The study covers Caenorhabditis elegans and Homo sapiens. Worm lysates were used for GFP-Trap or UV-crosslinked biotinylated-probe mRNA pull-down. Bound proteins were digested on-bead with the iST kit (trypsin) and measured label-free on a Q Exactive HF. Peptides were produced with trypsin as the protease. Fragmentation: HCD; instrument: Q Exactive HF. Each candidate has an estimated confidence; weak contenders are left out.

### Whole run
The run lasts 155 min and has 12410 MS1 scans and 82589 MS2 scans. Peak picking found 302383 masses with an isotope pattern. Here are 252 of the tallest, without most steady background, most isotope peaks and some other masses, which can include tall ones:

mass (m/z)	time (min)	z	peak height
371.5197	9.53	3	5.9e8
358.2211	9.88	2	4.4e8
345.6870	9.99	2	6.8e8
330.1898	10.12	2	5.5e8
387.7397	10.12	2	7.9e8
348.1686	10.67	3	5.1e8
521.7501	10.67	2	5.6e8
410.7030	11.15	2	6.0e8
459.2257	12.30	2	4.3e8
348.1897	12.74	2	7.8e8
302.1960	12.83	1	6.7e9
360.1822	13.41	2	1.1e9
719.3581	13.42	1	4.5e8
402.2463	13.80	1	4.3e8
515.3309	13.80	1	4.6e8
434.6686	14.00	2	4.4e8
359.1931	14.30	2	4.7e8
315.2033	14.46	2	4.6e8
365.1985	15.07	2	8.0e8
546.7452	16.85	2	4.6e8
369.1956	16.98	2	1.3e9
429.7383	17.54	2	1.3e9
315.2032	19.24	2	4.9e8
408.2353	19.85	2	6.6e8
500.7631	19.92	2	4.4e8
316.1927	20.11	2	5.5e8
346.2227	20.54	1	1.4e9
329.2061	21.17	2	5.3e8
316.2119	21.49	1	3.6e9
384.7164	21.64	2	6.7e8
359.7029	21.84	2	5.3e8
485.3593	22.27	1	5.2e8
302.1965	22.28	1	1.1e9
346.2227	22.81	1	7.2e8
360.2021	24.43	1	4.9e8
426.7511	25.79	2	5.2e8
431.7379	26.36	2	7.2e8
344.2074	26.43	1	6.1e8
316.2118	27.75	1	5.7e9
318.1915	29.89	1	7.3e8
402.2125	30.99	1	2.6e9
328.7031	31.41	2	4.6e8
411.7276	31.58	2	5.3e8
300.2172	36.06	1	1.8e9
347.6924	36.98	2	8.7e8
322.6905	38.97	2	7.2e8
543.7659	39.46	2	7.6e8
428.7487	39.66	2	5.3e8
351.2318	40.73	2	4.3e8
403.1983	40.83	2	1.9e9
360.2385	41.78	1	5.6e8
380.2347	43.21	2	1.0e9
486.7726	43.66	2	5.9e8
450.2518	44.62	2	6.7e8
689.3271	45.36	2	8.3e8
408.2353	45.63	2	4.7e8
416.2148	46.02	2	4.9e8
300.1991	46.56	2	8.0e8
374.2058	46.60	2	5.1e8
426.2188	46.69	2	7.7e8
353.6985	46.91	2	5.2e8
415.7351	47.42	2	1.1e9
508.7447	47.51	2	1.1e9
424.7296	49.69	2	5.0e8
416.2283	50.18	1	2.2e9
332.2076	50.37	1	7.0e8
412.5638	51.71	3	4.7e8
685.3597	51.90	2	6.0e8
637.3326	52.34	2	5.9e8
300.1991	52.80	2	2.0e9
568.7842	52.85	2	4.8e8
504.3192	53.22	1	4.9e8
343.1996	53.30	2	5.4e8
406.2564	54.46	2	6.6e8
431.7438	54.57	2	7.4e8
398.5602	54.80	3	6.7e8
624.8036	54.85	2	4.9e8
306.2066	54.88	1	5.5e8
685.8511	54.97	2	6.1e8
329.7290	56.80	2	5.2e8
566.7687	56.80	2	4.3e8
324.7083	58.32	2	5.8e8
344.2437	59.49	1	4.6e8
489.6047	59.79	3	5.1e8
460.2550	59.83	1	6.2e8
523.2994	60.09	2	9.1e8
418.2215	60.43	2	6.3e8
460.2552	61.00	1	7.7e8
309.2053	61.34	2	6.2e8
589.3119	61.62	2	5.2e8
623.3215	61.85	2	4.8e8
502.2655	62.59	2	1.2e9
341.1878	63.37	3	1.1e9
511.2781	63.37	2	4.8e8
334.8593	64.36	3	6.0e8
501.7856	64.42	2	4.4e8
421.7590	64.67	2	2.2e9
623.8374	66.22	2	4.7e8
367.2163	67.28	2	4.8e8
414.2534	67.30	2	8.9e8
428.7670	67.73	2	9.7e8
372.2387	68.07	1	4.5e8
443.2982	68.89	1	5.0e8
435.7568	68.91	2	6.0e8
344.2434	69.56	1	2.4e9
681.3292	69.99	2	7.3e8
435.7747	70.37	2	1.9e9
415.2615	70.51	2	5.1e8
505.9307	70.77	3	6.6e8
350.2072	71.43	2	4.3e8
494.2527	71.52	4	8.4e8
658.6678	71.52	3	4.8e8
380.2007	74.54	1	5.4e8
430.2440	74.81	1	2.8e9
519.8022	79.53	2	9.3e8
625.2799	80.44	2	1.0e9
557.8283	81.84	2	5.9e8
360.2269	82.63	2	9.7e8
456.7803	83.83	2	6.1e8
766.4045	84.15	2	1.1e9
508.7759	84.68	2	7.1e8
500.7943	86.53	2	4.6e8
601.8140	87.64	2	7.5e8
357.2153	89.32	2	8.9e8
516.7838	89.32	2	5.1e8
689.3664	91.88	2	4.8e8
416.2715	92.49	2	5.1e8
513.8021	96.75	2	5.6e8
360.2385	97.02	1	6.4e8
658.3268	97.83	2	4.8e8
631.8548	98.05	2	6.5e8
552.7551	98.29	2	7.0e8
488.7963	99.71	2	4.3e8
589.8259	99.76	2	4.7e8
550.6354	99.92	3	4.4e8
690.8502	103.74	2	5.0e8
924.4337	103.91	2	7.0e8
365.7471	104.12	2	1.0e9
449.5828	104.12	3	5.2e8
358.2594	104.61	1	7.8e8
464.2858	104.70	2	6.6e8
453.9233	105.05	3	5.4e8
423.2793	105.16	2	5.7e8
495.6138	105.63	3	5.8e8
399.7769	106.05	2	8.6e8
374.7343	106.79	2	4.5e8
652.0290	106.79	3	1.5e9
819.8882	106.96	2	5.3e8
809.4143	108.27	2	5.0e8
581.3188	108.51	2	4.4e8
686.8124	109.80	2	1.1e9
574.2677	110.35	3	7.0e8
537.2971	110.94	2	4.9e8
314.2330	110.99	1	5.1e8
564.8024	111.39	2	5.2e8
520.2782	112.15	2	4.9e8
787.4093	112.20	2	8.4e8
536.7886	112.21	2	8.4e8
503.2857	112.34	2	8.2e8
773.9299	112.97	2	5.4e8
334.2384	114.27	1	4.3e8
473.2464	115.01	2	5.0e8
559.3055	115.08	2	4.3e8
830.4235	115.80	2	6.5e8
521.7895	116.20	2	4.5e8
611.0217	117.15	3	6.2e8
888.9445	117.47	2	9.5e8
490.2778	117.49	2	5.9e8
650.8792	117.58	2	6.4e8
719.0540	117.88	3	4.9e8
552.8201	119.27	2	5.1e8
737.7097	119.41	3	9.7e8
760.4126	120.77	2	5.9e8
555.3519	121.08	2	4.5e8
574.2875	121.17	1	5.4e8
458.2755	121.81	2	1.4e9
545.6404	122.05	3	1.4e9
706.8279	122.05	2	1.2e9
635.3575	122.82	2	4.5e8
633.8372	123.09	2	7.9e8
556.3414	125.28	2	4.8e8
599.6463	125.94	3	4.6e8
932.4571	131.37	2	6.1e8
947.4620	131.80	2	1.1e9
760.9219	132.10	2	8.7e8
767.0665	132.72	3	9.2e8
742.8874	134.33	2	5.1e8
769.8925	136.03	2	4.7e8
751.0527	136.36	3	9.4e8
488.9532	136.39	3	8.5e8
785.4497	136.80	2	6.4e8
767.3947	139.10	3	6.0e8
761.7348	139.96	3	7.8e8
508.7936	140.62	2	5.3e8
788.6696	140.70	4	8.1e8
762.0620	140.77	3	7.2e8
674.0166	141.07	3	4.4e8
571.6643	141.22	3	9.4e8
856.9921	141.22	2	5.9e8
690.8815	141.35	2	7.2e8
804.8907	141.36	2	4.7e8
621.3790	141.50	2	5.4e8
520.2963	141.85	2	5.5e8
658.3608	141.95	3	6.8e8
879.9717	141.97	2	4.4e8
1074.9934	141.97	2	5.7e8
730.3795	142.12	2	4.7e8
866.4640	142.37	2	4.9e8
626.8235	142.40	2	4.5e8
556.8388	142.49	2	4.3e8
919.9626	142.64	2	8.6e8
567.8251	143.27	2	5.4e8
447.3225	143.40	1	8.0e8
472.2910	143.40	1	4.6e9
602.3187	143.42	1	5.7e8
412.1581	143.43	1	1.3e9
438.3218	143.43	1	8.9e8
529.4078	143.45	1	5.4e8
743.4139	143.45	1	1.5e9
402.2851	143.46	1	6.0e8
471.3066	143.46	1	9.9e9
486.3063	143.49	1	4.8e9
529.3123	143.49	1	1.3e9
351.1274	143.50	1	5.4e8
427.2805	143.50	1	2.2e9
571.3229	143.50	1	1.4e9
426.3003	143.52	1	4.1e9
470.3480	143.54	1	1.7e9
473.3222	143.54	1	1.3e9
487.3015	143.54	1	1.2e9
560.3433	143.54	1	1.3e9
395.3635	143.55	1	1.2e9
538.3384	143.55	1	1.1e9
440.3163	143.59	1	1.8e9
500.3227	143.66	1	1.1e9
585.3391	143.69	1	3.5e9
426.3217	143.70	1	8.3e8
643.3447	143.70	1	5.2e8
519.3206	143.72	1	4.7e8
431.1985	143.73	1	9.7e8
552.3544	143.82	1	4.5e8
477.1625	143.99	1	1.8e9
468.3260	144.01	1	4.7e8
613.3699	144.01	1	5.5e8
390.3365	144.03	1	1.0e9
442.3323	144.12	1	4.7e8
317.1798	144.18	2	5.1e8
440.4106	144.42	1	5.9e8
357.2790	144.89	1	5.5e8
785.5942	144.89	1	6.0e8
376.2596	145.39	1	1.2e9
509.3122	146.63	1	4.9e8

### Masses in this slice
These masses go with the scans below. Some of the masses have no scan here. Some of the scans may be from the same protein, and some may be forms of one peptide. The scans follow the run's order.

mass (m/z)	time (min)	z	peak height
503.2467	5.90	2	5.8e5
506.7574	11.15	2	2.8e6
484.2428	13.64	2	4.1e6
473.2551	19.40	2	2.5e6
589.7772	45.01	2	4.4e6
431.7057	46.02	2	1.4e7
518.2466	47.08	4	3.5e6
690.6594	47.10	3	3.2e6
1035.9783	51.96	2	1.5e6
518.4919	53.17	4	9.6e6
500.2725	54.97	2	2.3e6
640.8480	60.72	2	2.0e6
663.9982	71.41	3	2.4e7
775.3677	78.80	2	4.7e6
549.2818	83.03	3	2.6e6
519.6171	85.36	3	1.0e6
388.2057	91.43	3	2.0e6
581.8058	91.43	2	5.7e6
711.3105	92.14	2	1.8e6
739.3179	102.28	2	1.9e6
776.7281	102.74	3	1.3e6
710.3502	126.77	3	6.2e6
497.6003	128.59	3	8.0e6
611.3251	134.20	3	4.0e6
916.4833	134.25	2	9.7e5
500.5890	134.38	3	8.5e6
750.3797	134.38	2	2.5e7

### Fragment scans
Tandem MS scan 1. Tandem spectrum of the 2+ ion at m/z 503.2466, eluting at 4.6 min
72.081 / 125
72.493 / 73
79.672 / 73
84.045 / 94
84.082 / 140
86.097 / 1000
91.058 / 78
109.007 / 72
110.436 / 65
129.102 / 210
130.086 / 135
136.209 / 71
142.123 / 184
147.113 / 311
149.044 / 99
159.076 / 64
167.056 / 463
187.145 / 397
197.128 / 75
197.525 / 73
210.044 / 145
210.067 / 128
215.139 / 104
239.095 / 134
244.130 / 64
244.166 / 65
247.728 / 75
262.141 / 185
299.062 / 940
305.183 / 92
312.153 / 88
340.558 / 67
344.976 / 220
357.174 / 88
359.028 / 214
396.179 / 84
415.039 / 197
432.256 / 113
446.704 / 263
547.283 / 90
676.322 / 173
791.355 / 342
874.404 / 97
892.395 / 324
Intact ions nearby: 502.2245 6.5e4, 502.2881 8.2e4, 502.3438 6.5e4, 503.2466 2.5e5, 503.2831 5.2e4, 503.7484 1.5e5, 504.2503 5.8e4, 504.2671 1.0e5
Interpreted peaks:
84.045: Imm-E-H2O
84.082: Imm-K-NH3
86.097: Imm-L/I
129.102: y1-H2O
130.086: y1-NH3
147.113: y1
187.145: a2
197.128: b2-H2O
215.139: b2
312.153: b3-H2O
396.179: y6++
432.256: y3
446.704: y7++
547.283: y4
676.322: y5
791.355: y6
892.395: y7
Proposed sequence: LTDEDREK - 99%
From: Probable U2 small nuclear ribonucleoprotein A' (mog-2, Q9BLB6) (or a close relative)

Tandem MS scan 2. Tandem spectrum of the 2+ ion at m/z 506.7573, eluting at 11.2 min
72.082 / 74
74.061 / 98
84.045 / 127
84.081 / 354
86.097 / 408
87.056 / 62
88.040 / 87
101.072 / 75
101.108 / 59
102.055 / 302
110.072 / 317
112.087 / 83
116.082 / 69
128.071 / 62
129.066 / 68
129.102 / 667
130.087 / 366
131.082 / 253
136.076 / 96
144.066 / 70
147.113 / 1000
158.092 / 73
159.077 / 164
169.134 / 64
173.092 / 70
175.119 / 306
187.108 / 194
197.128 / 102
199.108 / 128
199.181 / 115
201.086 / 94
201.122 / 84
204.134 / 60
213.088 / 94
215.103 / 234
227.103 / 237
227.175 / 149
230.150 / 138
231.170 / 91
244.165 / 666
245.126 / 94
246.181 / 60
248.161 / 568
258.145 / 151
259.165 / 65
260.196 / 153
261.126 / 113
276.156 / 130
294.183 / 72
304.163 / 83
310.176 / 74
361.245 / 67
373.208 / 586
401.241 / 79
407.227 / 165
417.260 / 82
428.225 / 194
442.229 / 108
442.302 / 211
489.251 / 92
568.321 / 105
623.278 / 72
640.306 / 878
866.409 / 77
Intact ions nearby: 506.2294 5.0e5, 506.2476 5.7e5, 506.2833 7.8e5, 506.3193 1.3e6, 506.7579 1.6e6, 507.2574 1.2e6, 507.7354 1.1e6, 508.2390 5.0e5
Interpreted peaks:
84.045: Imm-E-H2O
84.081: Imm-K-NH3
88.040: Imm-D
101.108: Imm-K
102.055: Imm-E
112.087: Imm-R-NH3
129.102: y1-H2O
130.087: y1-NH3
147.113: y1
258.145: y2-H2O
276.156: y2
373.208: y3
428.225: b4
623.278: b6-NH3
640.306: b6
866.409: b8
Proposed sequence: RAAEPDPEK - 80%; something else - 20%
From: Bromo domain-containing protein (pbrm-1, G5EEY5), if the peptide is right

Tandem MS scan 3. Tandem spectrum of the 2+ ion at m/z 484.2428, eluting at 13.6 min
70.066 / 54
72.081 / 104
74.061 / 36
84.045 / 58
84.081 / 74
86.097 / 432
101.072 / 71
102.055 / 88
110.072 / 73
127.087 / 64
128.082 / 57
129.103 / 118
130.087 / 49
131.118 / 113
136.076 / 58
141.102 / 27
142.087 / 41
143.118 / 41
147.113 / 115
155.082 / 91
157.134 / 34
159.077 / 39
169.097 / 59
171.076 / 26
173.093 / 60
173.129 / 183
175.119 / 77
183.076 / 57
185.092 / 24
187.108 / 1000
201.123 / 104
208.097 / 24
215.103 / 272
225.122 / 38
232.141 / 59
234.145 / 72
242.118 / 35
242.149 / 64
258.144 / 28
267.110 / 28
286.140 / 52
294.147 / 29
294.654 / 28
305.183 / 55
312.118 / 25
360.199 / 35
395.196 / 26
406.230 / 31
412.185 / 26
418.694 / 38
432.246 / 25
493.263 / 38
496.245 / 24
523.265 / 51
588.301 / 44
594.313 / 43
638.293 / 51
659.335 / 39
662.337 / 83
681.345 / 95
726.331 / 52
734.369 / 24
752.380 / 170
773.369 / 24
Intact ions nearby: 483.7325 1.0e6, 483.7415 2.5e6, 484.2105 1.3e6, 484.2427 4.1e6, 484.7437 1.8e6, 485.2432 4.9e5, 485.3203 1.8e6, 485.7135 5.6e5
Interpreted peaks:
72.081: Imm-V
74.061: Imm-T
84.081: Imm-K-NH3
129.103: y1-H2O
130.087: y1-NH3
147.113: y1
155.082: internal-TA-H2O
159.077: internal-AS
173.093: internal-TA
187.108: a2
215.103: b2
234.145: y2
258.144: a3
286.140: b3
305.183: y3
406.230: y4
493.263: y5
594.313: y6
681.345: y7
734.369: y8-H2O
752.380: y8
Proposed sequence: DVASTSTASK at M+1 - 99%
From: Bromo domain-containing protein (pbrm-1, G5EEY5)

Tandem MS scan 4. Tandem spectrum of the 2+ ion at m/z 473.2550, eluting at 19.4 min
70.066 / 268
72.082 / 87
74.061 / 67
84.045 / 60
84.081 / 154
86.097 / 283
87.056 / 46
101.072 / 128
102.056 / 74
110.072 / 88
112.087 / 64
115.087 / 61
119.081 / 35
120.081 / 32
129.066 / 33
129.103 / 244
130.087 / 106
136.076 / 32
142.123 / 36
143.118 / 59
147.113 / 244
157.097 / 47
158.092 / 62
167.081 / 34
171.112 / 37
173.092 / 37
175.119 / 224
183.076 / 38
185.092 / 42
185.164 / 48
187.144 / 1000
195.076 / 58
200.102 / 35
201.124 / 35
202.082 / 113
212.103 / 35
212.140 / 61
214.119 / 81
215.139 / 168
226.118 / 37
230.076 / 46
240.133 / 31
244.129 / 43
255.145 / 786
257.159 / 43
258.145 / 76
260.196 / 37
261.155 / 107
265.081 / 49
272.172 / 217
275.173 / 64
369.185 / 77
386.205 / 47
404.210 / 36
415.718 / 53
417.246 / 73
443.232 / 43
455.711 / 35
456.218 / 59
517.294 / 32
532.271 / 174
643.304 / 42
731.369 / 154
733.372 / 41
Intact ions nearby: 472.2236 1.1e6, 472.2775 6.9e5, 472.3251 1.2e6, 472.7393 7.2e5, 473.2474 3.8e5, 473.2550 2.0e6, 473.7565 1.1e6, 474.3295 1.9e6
Interpreted peaks:
72.082: Imm-V
74.061: a1
84.045: Imm-Q-NH3
84.081: Imm-K-NH3
86.097: Imm-L/I
87.056: Imm-N
101.072: Imm-Q
129.103: y1-H2O
130.087: y1-NH3
147.113: y1
187.144: a2
215.139: b2
244.129: y2-NH3
261.155: y2
417.246: y4
532.271: y5
643.304: y6-NH3
731.369: y7
Proposed sequence: TIAQN[Deamidated]GVNK - 99%
From: Bromo domain-containing protein (pbrm-1, G5EEY5)

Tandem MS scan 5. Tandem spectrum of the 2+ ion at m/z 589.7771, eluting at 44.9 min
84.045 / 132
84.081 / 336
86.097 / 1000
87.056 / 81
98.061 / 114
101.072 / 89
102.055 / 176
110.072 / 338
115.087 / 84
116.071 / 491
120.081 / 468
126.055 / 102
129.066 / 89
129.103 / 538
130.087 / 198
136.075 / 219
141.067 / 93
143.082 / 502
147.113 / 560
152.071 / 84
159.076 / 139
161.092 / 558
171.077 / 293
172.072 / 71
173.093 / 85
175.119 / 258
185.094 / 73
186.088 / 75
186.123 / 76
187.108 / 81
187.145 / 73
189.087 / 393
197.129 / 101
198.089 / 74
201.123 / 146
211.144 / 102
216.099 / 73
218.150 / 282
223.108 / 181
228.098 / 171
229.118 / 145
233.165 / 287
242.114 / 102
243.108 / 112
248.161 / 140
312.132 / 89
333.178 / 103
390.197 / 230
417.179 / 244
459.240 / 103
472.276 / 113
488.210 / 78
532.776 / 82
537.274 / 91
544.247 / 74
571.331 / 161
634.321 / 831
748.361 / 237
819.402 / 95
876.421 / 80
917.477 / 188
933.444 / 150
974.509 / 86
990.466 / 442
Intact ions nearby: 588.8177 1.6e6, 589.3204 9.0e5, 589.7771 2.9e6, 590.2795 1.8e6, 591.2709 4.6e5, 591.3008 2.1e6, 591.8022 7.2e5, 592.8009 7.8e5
Interpreted peaks:
84.081: Imm-K-NH3
87.056: Imm-N
101.072: internal-GA-CO
120.081: Imm-F
129.066: internal-GA
129.103: y1-H2O
130.087: y1-NH3
141.067: internal-TG-H2O
147.113: y1
159.076: internal-TG
161.092: a2
171.077: b2-H2O
172.072: internal-GGG
186.088: internal-AN
189.087: b2
198.089: internal-TGG-H2O
201.123: y2-NH3
216.099: internal-TGG
218.150: y2
228.098: b3-H2O
243.108: internal-GAN
333.178: y3
390.197: y4
417.179: internal-PFGD
634.321: y6
748.361: y7
819.402: y8
876.421: y9
933.444: y10
990.466: y11
Proposed sequence: STGGGANPFGDAK - 99%
From: RRM domain-containing protein (CELE_H05C05.1, H2L0A8)

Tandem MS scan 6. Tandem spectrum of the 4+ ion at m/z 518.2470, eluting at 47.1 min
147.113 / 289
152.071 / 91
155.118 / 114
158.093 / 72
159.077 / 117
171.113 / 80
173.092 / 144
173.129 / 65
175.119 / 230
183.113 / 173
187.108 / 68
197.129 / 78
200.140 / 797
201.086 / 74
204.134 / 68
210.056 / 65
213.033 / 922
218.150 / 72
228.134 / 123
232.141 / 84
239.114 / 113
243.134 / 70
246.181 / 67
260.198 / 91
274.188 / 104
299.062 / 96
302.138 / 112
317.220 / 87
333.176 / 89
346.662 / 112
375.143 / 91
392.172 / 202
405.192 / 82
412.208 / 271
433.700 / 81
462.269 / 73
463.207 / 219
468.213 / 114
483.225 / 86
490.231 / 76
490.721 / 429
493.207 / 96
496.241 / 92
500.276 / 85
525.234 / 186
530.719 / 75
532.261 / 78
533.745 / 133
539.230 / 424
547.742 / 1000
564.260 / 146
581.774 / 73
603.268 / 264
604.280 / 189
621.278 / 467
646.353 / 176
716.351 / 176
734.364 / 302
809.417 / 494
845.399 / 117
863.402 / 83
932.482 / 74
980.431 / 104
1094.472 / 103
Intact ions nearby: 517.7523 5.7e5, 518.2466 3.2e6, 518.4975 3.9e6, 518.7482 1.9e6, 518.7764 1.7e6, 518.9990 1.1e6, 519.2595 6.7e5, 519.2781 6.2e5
Interpreted peaks:
158.093: y1-NH3
159.077: b2
171.113: internal-LG
173.092: internal-TA
175.119: y1
200.140: internal-NI-CO
228.134: internal-NI
232.141: y2
243.134: internal-IE
302.138: y6-H2O++
375.143: y3-NH3
392.172: y3
405.192: b7++
433.700: b8++
463.207: y4
490.721: b9++
532.261: b5
539.230: b10-NH3++
547.742: b10++
564.260: y5
603.268: y6-H2O
604.280: b11++
621.278: y6
716.351: y7-H2O
734.364: y7
845.399: y8-H2O
863.402: y8
980.431: b9
1094.472: b10
Proposed sequence: TGVHHYNGNNIELGTAC[Carbamidomethyl]GR - 99%
From: Large ribosomal subunit protein eL30 (rpl-30, Q9XWS4)

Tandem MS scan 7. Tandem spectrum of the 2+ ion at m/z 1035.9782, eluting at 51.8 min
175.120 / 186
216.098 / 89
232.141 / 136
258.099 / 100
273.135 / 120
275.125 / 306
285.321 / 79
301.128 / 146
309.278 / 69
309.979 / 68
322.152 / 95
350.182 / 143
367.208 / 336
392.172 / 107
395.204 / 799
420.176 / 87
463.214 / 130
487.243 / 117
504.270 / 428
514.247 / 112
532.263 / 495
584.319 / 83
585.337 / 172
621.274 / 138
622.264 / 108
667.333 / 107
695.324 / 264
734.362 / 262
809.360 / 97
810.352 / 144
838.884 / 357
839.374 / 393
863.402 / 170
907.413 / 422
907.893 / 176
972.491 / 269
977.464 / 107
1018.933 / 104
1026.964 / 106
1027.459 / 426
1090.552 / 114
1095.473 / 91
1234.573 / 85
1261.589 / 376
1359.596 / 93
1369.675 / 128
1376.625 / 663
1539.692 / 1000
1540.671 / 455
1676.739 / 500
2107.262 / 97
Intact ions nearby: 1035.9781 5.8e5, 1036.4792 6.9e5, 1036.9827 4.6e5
Compared with scan 6, the neutral mass is about 0.98 Da heavier. Recurring here: scan 6's b5, y1, y2, y3, y4, y6, y7 and y8. Moved by the same mass: scan 6's b10 to 1095.473.
Interpreted peaks:
175.120: y1
232.141: y2
273.135: internal-HY-CO
275.125: internal-HH
301.128: internal-HY
367.208: a4
392.172: y3
395.204: b4
463.214: y4
504.270: a5
514.247: b5-H2O
532.263: b5
621.274: y6
667.333: a6
695.324: b6
734.362: y7
810.352: b7
838.884: y15++
863.402: y8
907.413: y16++
1026.964: parent-H2O++
1027.459: parent-NH3++
1090.552: y10
1095.473: b10
1261.589: y12
1359.596: y13-NH3
1376.625: y13
1539.692: y14
1676.739: y15
Proposed sequence: TGVHHYN[Deamidated]GNNIELGTAC[Carbamidomethyl]GR - 99%
From: Large ribosomal subunit protein eL30 (rpl-30, Q9XWS4)

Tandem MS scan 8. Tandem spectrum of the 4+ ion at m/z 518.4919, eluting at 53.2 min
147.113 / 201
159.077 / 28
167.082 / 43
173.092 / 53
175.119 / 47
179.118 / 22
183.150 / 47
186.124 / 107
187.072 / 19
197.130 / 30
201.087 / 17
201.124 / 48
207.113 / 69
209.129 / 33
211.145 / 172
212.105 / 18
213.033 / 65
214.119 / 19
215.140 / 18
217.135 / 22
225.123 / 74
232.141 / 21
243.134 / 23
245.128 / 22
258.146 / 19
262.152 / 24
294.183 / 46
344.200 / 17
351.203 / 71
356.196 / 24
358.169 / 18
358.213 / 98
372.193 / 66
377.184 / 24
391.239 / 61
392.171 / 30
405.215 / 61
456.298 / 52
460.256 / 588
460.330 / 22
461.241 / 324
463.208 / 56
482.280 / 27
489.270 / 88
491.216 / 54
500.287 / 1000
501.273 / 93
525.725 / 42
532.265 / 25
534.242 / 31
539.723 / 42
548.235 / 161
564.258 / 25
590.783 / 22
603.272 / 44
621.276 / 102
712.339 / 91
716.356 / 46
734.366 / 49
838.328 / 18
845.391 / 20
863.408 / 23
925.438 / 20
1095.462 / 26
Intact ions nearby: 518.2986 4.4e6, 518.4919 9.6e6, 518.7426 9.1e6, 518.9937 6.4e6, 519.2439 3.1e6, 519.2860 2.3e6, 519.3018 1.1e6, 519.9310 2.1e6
Same neutral mass as scan 7, at another charge. Recurring here: scan 7's b10, y1, y2, y3, y4, y6, y7 and y8.
Interpreted peaks:
159.077: b2
175.119: y1
232.141: y2
258.146: b3
392.171: y3
463.208: y4
491.216: b9++
532.265: b5
539.723: b10-NH3++
548.235: b10++
564.258: y5
603.272: y6-H2O
621.276: y6
716.356: y7-H2O
734.366: y7
845.391: y8-H2O
863.408: y8
1095.462: b10
Proposed sequence: TGVHHYN[Deamidated]GNNIELGTAC[Carbamidomethyl]GR - 80%; TGVHHYNGN[Deamidated]NIELGTAC[Carbamidomethyl]GR - 15%
The peaks do not settle the modification site.
From: Large ribosomal subunit protein eL30 (rpl-30, Q9XWS4)

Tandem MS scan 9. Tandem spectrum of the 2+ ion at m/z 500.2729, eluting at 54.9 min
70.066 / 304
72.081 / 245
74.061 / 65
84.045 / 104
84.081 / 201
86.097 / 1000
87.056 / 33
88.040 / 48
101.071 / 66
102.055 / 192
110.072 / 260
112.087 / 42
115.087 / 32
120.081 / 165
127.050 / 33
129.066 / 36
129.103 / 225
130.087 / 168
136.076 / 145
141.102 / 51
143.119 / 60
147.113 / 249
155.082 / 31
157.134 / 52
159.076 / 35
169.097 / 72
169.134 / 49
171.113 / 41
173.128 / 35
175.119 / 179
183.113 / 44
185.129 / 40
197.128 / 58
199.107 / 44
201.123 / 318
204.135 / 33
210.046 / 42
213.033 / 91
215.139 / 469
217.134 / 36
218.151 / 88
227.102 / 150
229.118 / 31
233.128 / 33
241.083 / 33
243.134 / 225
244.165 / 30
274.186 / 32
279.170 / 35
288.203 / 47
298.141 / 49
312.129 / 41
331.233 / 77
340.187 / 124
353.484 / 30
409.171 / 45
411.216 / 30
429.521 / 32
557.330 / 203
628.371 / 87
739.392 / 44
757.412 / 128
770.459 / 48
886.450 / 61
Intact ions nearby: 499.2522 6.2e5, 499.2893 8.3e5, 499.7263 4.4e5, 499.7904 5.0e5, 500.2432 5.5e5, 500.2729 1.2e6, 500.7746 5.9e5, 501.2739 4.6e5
Interpreted peaks:
70.066: Imm-P
84.045: Imm-E-H2O
84.081: Imm-K-NH3
86.097: Imm-L/I
102.055: Imm-E
129.103: y1-H2O
130.087: y1-NH3
141.102: internal-AP-CO
147.113: y1
157.134: internal-LA-CO
169.097: internal-AP
185.129: internal-LA
199.107: internal-PE-CO
201.123: y2-NH3
215.139: a2
218.151: y2
227.102: internal-PE
243.134: b2
279.170: y5++
298.141: internal-EAP
331.233: y3
340.187: internal-PEL
557.330: y5
628.371: y6
739.392: y7-H2O
757.412: y7
886.450: y8
Proposed sequence: LEEAPELAK - 99%
From: Snurportin-1 (CELE_F23F1.5, O17066)

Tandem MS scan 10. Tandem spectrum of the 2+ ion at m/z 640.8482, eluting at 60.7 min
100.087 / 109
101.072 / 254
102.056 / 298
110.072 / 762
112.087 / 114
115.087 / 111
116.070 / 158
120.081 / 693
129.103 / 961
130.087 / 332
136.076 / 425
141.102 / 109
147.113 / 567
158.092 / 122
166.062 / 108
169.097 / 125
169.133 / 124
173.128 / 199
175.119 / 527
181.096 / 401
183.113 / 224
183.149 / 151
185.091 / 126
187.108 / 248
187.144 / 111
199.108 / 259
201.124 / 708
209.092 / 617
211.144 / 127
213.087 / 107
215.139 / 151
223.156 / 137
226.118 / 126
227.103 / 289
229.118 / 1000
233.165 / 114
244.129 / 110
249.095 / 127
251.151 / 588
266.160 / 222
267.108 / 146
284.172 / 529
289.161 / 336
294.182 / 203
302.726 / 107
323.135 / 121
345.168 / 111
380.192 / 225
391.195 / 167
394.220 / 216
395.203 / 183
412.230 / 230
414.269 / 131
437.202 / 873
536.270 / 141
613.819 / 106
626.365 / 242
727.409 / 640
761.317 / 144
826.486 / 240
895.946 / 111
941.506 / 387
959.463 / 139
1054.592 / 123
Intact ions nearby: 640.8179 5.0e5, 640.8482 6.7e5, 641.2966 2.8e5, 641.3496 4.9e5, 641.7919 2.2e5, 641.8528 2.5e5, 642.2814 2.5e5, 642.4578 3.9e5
Interpreted peaks:
101.072: Imm-Q
102.056: a1
110.072: Imm-H
129.103: y1-H2O
130.087: y1-NH3
147.113: y1
199.108: a2
209.092: b2-H2O
227.103: b2
266.160: y2-H2O
284.172: y2
394.220: y3-H2O
395.203: y3-NH3
412.230: y3
437.202: b4-H2O
536.270: b5-H2O
626.365: y5
727.409: y6
826.486: y7
941.506: y8
1054.592: y9
Proposed sequence: EPIDVTTIQHK - 99%
From: Bromo domain-containing protein (pbrm-1, G5EEY5)

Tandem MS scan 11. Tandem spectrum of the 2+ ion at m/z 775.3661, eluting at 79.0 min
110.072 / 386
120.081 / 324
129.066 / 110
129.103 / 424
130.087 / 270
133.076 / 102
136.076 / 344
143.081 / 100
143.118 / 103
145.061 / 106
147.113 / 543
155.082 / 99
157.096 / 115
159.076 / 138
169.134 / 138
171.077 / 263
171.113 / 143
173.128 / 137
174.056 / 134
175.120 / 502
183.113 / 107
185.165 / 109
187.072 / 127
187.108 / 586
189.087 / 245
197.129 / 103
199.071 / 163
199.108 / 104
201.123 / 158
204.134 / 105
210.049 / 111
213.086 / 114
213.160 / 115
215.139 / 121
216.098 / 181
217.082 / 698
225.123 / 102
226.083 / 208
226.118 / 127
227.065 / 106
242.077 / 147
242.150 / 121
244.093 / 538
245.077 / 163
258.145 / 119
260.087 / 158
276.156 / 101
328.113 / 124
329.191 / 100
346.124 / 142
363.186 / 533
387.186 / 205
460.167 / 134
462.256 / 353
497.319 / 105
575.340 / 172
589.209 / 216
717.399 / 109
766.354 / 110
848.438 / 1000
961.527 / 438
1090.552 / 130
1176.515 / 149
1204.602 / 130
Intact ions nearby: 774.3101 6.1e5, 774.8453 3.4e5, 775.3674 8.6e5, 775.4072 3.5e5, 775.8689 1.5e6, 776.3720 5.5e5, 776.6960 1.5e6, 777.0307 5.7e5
Interpreted peaks:
129.103: y1-H2O
130.087: y1-NH3
143.118: internal-IG-CO
145.061: internal-GS
147.113: y1
171.113: internal-IG
185.165: internal-IV-CO
187.108: internal-VS
189.087: a2
199.071: b2-H2O
213.160: internal-IV
216.098: internal-EN-CO
217.082: b2
226.083: internal-EN-H2O
227.065: internal-DE-H2O
244.093: internal-EN
245.077: internal-DE
258.145: y2-H2O
276.156: y2
328.113: b3-H2O
346.124: b3
363.186: y3
387.186: internal-EIGS
460.167: b4
462.256: y4
575.340: y5
589.209: b5
766.354: parent-H2O++
848.438: y8
961.527: y9
1090.552: y10
1204.602: y11
Proposed sequence: TDENEIGSEIVSEK - 99%
From: TNFR-Cys domain-containing protein (CELE_T02C5.1, H2L0K1)

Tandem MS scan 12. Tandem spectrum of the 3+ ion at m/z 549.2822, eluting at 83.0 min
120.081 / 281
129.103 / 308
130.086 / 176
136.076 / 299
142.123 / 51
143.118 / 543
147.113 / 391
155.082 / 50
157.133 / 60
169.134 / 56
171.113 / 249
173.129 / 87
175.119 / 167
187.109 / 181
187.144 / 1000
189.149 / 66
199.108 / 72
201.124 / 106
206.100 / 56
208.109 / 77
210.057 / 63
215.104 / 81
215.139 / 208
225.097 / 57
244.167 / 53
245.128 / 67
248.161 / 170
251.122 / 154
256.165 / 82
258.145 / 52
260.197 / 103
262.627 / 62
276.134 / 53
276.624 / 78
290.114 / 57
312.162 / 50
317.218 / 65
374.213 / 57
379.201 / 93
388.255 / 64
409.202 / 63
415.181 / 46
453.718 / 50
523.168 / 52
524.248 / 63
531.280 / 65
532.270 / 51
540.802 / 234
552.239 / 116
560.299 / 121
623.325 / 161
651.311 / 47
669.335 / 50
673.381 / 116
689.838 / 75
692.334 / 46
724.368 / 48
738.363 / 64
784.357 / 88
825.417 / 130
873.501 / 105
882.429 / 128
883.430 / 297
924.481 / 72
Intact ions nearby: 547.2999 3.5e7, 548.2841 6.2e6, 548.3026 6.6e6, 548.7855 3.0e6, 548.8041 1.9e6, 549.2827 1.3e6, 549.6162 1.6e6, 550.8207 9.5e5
Interpreted peaks:
120.081: Imm-F
129.103: y1-H2O
130.086: y1-NH3
143.118: a2
147.113: y1
171.113: b2
248.161: y2
312.162: y5++
379.201: y3
415.181: internal-PTSE
531.280: y9++
552.239: internal-PTSEH
623.325: y5
651.311: internal-PTSEHV
689.838: y12++
724.368: y6
738.363: y13++
825.417: y7
924.481: y8
Proposed sequence: AVPTSEHVTTPFMTK - 99%
From: Probable DNA-directed RNA polymerases I, II, and III subunit RPABC2 (rpb-6, Q17684)

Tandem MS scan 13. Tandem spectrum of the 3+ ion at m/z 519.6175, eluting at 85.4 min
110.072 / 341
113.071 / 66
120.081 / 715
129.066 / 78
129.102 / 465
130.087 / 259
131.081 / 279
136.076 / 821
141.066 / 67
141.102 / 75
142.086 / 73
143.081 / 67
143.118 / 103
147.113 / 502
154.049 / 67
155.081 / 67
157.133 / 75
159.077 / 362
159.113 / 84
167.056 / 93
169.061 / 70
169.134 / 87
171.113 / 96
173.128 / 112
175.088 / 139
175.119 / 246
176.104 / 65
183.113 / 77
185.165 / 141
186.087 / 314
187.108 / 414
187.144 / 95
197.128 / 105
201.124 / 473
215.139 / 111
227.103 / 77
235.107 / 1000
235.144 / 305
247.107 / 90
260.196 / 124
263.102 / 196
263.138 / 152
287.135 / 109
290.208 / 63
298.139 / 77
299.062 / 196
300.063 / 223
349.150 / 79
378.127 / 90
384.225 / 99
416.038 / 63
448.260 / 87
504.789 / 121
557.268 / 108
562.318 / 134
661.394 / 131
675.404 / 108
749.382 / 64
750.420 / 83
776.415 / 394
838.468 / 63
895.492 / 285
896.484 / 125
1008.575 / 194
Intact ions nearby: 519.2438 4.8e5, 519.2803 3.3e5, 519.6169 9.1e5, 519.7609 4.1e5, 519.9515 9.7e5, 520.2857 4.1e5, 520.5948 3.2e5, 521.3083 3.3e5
Interpreted peaks:
129.102: y1-H2O
130.087: y1-NH3
131.081: a2
136.076: Imm-Y
141.066: b2-H2O
147.113: y1
159.077: b2
260.196: y2
287.135: b3
349.150: internal-GQY
504.789: y8++
675.404: y5
838.468: y6
895.492: y7
1008.575: y8
Proposed sequence: TGQYVLGYK[Carboxymethyl]QTLK - 70%; something else - 30%
From: Large ribosomal subunit protein eL30 (rpl-30, Q9XWS4), if the peptide is right

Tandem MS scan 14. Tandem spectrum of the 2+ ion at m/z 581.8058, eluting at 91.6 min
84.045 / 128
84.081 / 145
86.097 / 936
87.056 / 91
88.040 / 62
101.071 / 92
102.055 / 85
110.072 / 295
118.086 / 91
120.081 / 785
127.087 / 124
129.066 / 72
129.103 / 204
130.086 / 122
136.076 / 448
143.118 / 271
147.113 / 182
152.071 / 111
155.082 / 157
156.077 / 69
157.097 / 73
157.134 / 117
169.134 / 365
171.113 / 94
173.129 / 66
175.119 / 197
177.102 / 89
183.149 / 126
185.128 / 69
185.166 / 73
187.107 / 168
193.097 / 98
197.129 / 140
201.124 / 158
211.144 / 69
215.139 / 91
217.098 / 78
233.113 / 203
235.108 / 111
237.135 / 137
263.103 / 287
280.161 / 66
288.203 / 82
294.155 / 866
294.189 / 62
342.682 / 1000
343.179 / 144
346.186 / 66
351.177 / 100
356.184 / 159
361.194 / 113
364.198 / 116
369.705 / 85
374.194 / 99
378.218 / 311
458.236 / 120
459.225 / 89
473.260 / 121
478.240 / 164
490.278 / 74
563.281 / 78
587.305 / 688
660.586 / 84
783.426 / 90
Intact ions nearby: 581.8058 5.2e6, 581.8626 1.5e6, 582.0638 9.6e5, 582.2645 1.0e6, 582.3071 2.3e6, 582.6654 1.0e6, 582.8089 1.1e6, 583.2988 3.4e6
Interpreted peaks:
87.056: Imm-N
88.040: Imm-D
110.072: Imm-H
118.086: y1
120.081: Imm-F
233.113: y2
237.135: b2
294.155: b5++
342.682: b6++
351.177: internal-HVN
356.184: b3-H2O
374.194: b3
459.225: internal-PVFD
473.260: b4
587.305: b5
783.426: b7
Proposed sequence: HVHVNPVFDV - 99%
From: TNFR-Cys domain-containing protein (CELE_T02C5.1, H2L0K1)

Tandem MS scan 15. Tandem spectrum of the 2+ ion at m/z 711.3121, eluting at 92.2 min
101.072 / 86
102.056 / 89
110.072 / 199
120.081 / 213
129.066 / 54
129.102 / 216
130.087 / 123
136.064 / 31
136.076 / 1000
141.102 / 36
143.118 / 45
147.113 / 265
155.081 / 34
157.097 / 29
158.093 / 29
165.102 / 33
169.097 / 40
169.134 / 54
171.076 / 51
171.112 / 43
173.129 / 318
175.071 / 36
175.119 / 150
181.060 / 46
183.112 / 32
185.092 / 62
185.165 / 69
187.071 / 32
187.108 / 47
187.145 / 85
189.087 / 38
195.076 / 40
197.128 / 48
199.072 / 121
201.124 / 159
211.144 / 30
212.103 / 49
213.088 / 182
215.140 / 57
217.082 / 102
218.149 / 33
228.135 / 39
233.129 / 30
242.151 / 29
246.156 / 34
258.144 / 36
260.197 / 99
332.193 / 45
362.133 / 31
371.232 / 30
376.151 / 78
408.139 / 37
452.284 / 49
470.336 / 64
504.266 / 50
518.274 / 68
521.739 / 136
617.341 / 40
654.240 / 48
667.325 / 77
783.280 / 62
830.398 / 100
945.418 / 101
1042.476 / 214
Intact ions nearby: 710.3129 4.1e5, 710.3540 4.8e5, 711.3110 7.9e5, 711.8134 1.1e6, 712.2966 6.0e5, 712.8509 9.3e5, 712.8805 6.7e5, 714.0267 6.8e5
Interpreted peaks:
102.056: a1
129.102: y1-H2O
130.087: y1-NH3
136.076: Imm-Y
147.113: y1
185.092: internal-PD-CO
189.087: a2
199.072: b2-H2O
213.088: internal-PD
217.082: b2
260.197: y2
362.133: b3-H2O
371.232: y3-H2O
376.151: internal-YPD
408.139: internal-YDE
504.266: y4
521.739: y8++
654.240: internal-PDYYD
667.325: y5
783.280: internal-PDYYDE
830.398: y6
945.418: y7
1042.476: y8
Proposed sequence: ESYPDYYDEIK - 99%
From: Bromo domain-containing protein (pbrm-1, G5EEY5)

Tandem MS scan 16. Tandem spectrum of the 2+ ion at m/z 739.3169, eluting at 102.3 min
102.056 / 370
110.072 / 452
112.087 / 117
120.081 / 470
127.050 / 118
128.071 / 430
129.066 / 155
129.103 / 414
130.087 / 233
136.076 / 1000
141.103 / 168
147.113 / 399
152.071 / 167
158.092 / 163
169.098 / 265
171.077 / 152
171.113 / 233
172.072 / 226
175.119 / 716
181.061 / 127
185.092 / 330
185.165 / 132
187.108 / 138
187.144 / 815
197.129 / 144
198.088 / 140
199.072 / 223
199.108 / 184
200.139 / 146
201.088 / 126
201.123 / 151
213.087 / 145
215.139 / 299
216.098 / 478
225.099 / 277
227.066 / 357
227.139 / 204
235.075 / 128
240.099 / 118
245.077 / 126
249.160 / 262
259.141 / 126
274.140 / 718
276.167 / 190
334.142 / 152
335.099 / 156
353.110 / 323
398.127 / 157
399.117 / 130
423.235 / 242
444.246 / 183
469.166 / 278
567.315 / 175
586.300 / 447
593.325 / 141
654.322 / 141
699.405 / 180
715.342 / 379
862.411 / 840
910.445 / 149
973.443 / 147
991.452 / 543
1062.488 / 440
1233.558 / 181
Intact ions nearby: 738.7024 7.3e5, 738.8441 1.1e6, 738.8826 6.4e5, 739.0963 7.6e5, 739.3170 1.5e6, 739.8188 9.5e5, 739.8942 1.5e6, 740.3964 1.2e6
Interpreted peaks:
102.056: a1
112.087: Imm-R-NH3
120.081: Imm-F
136.076: Imm-Y
158.092: y1-NH3
172.072: internal-GN
175.119: y1
201.088: internal-AE
227.066: b2-H2O
245.077: b2
259.141: y2-NH3
276.167: y2
398.127: b4-H2O
399.117: b4-NH3
423.235: y3
469.166: b5-H2O
586.300: y4
715.342: y5
862.411: y6
973.443: y7-H2O
991.452: y7
1062.488: y8
1233.558: y10
Proposed sequence: EDGNAEFEYFTR - 99%
From: RRM domain-containing protein (CELE_H05C05.1, H2L0A8)

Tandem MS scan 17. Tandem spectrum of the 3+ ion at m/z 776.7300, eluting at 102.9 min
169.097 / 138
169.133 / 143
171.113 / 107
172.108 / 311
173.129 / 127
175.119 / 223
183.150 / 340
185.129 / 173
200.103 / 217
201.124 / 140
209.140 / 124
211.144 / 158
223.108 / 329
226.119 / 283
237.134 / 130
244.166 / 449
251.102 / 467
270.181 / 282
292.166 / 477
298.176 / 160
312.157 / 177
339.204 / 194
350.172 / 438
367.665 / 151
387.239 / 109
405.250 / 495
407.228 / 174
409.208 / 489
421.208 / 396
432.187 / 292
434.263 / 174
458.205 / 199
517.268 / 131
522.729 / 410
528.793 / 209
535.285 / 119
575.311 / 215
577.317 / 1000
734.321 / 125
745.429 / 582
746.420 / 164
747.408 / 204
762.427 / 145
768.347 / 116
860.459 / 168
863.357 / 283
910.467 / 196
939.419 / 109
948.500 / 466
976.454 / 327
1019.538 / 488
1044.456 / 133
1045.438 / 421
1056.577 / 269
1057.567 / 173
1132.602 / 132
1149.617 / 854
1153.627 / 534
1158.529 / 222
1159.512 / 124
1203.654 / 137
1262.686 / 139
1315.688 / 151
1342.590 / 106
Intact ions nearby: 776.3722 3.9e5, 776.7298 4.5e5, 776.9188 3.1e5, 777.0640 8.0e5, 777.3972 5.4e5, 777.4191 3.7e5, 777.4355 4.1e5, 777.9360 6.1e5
Interpreted peaks:
172.108: a2
200.103: b2
244.166: y2
312.157: internal-PVD
339.204: internal-PIQ
407.228: y3
409.208: internal-PPVD
458.205: b8-H2O++
522.729: b9-H2O++
528.793: y9++
535.285: y4
577.317: y10++
734.321: internal-PQQQHD
745.429: y6
860.459: y7
1044.456: b9-H2O
1045.438: b9-NH3
1056.577: y9
1153.627: y10
1158.529: b10-NH3
Proposed sequence: QAPQQQHDEIPPVDPIQYPK - 90%
From: RRM domain-containing protein (CELE_H05C05.1, H2L0A8)
Probably co-isolated: SYVAIAGEGSAITSVK/2 at m/z 776.92, with b2 251.102, b3 350.172, b4 421.208, y4 434.263, y10 948.500, y11 1019.538, y13 1203.654

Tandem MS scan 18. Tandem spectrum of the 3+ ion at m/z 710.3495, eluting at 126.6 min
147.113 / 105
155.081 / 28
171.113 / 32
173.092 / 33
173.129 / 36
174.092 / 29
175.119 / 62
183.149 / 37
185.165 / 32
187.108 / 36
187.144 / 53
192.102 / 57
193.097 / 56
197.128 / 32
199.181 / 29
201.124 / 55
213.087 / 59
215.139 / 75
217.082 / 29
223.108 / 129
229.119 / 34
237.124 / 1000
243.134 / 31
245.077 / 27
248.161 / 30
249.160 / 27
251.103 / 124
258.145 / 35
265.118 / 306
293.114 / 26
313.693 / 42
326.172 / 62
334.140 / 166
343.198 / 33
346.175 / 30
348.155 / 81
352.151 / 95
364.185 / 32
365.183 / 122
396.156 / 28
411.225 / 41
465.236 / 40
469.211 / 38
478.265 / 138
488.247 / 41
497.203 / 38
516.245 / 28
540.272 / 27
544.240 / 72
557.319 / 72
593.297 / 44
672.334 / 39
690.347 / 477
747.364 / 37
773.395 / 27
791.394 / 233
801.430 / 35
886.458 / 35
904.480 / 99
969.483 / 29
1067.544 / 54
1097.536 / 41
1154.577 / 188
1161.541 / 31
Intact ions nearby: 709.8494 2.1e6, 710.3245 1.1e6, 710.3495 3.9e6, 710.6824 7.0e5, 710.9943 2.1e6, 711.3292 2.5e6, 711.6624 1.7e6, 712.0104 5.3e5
Interpreted peaks:
147.113: y1
248.161: y2
411.225: y3
478.265: b8-H2O++
540.272: y4
557.319: b4
Proposed sequence: LRTWPFTAEDEELEYTK at M+1 - 85%; something else - 15%
From: Bromo domain-containing protein (pbrm-1, G5EEY5)

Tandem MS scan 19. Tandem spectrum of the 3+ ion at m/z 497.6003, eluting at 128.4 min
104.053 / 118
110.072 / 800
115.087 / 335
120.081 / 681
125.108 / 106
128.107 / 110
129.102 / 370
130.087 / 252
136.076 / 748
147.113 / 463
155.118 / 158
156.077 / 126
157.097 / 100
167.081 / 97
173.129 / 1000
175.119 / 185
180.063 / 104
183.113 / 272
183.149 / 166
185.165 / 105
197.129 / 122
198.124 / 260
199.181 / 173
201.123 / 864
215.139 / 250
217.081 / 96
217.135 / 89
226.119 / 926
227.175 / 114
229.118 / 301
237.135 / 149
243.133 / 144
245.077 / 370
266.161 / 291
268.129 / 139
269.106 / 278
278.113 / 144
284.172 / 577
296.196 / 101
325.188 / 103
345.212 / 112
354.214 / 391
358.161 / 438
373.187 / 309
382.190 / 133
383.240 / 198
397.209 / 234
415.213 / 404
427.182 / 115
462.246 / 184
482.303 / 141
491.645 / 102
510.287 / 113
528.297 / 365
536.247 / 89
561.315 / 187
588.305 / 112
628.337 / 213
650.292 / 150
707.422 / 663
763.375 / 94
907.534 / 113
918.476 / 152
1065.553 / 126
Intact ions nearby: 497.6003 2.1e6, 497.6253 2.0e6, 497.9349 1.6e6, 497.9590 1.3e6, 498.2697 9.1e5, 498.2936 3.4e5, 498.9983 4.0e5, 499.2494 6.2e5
Interpreted peaks:
104.053: Imm-M
110.072: Imm-H
120.081: Imm-F
129.102: y1-H2O
130.087: y1-NH3
136.076: Imm-Y
147.113: y1
173.129: a2
183.113: b2-H2O
198.124: internal-PQ-CO
199.181: internal-IL-CO
201.123: b2
226.119: internal-PQ
227.175: internal-IL
266.161: y2-H2O
269.106: internal-MH
278.113: internal-YN
284.172: y2
373.187: internal-PQF
382.190: internal-LMH
415.213: y3
510.287: y4-H2O
528.297: y4
536.247: internal-PQFY
650.292: internal-PQFYN
763.375: internal-PQFYNI
1065.553: y8
Proposed sequence: LSPQFYNILMHK - 99%
From: EF-hand domain-containing protein (CELE_M04F3.4, Q95Y96)
Probably co-isolated: LDELLSLPQVHVK/3 at m/z 497.63, with b2 229.118, b3 358.161, y3 383.240, y6 707.422, y8 907.534

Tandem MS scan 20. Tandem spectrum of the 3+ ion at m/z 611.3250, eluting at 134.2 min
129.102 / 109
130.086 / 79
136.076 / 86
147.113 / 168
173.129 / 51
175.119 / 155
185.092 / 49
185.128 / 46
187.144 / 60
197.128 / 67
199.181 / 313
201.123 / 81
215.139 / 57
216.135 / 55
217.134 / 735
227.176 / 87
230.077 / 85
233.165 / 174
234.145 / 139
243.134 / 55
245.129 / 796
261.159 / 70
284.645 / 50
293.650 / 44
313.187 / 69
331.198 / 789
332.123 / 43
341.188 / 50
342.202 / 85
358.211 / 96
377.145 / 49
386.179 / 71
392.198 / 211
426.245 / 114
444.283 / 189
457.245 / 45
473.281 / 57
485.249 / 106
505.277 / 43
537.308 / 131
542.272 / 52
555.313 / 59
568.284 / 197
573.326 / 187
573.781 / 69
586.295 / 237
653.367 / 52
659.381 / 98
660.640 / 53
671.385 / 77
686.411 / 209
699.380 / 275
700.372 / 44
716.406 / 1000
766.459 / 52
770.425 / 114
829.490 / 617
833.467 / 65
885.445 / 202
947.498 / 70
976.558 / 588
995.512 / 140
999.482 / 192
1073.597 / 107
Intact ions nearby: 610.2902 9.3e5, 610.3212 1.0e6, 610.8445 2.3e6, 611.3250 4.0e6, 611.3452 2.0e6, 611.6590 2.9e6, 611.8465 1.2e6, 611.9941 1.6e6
Interpreted peaks:
129.102: y1-H2O
130.086: y1-NH3
147.113: y1
216.135: y2-H2O
234.145: y2
284.645: b5-H2O++
293.650: b5++
313.187: y3-H2O
331.198: y3
341.188: b6-H2O++
377.145: internal-DNF
386.179: b3
444.283: y4
485.249: b4
555.313: y5-H2O
568.284: b5-H2O
573.326: y5
573.781: b10++
586.295: b5
671.385: a6
686.411: y6
699.380: b6
770.425: b7
833.467: y7
885.445: b8
999.482: b9
Proposed sequence: DRNVTLADNFLELPSK - 99%
From: Bromo domain-containing protein (pbrm-1, G5EEY5)

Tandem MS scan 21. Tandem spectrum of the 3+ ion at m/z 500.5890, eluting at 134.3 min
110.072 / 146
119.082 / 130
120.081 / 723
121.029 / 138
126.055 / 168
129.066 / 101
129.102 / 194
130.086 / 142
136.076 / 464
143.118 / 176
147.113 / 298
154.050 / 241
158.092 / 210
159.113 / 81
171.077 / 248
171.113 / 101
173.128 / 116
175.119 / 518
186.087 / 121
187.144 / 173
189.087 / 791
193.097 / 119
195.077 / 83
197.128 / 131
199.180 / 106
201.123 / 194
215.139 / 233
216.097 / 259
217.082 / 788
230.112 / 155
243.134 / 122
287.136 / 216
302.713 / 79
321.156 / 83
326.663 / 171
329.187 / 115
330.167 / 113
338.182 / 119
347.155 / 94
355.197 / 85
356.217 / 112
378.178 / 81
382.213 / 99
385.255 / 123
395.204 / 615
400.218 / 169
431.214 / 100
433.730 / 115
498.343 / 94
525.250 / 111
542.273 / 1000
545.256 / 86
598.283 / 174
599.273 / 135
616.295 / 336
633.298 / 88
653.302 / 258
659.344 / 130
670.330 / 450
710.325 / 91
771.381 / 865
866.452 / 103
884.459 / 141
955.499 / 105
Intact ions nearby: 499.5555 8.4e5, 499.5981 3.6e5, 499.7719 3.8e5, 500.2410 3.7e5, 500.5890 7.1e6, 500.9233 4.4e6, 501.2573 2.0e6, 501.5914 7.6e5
Interpreted peaks:
120.081: Imm-F
136.076: Imm-Y
158.092: y1-NH3
175.119: y1
186.087: internal-NA
187.144: internal-LT-CO
189.087: a2
197.128: internal-LT-H2O
215.139: internal-LT
216.097: internal-TN
217.082: b2
230.112: internal-TQ
243.134: internal-EL
287.136: internal-TNA
321.156: y2-NH3
330.167: b3
338.182: y2
378.178: y3-NH3
395.204: y3
400.218: internal-LTNA
431.214: b4
433.730: y7-H2O++
525.250: y4-NH3
542.273: y4
545.256: b5
598.283: b6-H2O
599.273: b6-NH3
616.295: b6
653.302: y5-NH3
670.330: y5
771.381: y6
866.452: y7-H2O
884.459: y7
955.499: y8
Proposed sequence: SELTNALTQFGYR - 99%
From: EF-hand domain-containing protein (CELE_M04F3.4, Q95Y96)

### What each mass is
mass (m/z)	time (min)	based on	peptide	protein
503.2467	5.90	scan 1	LTDEDREK	mog-2 (or a close relative)
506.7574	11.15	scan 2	RAAEPDPEK (uncertain)	pbrm-1, if the peptide is right
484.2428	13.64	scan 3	DVASTSTASK at M+1	pbrm-1
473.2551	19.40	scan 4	TIAQN[Deamidated]GVNK	pbrm-1
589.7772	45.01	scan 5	STGGGANPFGDAK	RRM domain-containing protein (H2L0A8)
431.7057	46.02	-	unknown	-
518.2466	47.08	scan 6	TGVHHYNGNNIELGTAC[Carbamidomethyl]GR	rpl-30
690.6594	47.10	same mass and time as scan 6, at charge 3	TGVHHYNGNNIELGTAC[Carbamidomethyl]GR	rpl-30
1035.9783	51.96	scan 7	TGVHHYN[Deamidated]GNNIELGTAC[Carbamidomethyl]GR	rpl-30
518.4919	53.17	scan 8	TGVHHYN[Deamidated]GNNIELGTAC[Carbamidomethyl]GR (site uncertain)	rpl-30
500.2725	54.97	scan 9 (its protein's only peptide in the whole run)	LEEAPELAK	Snurportin-1 (O17066) (rests on one peptide)
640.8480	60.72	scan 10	EPIDVTTIQHK	pbrm-1
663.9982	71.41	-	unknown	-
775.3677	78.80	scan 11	TDENEIGSEIVSEK	TNFR-Cys domain-containing protein (H2L0K1)
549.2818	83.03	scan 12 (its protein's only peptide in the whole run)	AVPTSEHVTTPFMTK	rpb-6 (rests on one peptide)
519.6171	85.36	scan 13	TGQYVLGYK[Carboxymethyl]QTLK (uncertain)	rpl-30, if the peptide is right
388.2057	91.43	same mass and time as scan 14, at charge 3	HVHVNPVFDV	TNFR-Cys domain-containing protein (H2L0K1)
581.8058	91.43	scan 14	HVHVNPVFDV	TNFR-Cys domain-containing protein (H2L0K1)
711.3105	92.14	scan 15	ESYPDYYDEIK	pbrm-1
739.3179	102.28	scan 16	EDGNAEFEYFTR	RRM domain-containing protein (H2L0A8)
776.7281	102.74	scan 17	QAPQQQHDEIPPVDPIQYPK	RRM domain-containing protein (H2L0A8)
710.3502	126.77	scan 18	LRTWPFTAEDEELEYTK at M+1	pbrm-1
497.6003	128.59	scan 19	LSPQFYNILMHK	EF-hand domain-containing protein (Q95Y96)
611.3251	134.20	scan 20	DRNVTLADNFLELPSK	pbrm-1
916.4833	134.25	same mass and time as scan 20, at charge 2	DRNVTLADNFLELPSK	pbrm-1
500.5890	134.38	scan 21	SELTNALTQFGYR	EF-hand domain-containing protein (Q95Y96)
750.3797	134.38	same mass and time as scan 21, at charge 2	SELTNALTQFGYR	EF-hand domain-containing protein (Q95Y96)

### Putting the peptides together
- Scans 3, 4, 10, 15, 18 and 20: 6 peptides of Bromo domain-containing protein (pbrm-1, G5EEY5). These scans cover residues 16-25, 87-97, 242-250, 359-385 and 1112-1128 of its 1883 residues. Scan 2 may belong here too.
- Scans 5, 16 and 17: 3 peptides of RRM domain-containing protein (CELE_H05C05.1, H2L0A8). These scans cover residues 182-193, 422-434 and 563-582 of its 903 residues.
- Scans 11 and 14: 2 peptides of TNFR-Cys domain-containing protein (CELE_T02C5.1, H2L0K1). These scans cover residues 185-198 and 383-392 of its 392 residues.
- Scans 19 and 21: 2 peptides of EF-hand domain-containing protein (CELE_M04F3.4, Q95Y96). These scans cover residues 93-117 of its 172 residues.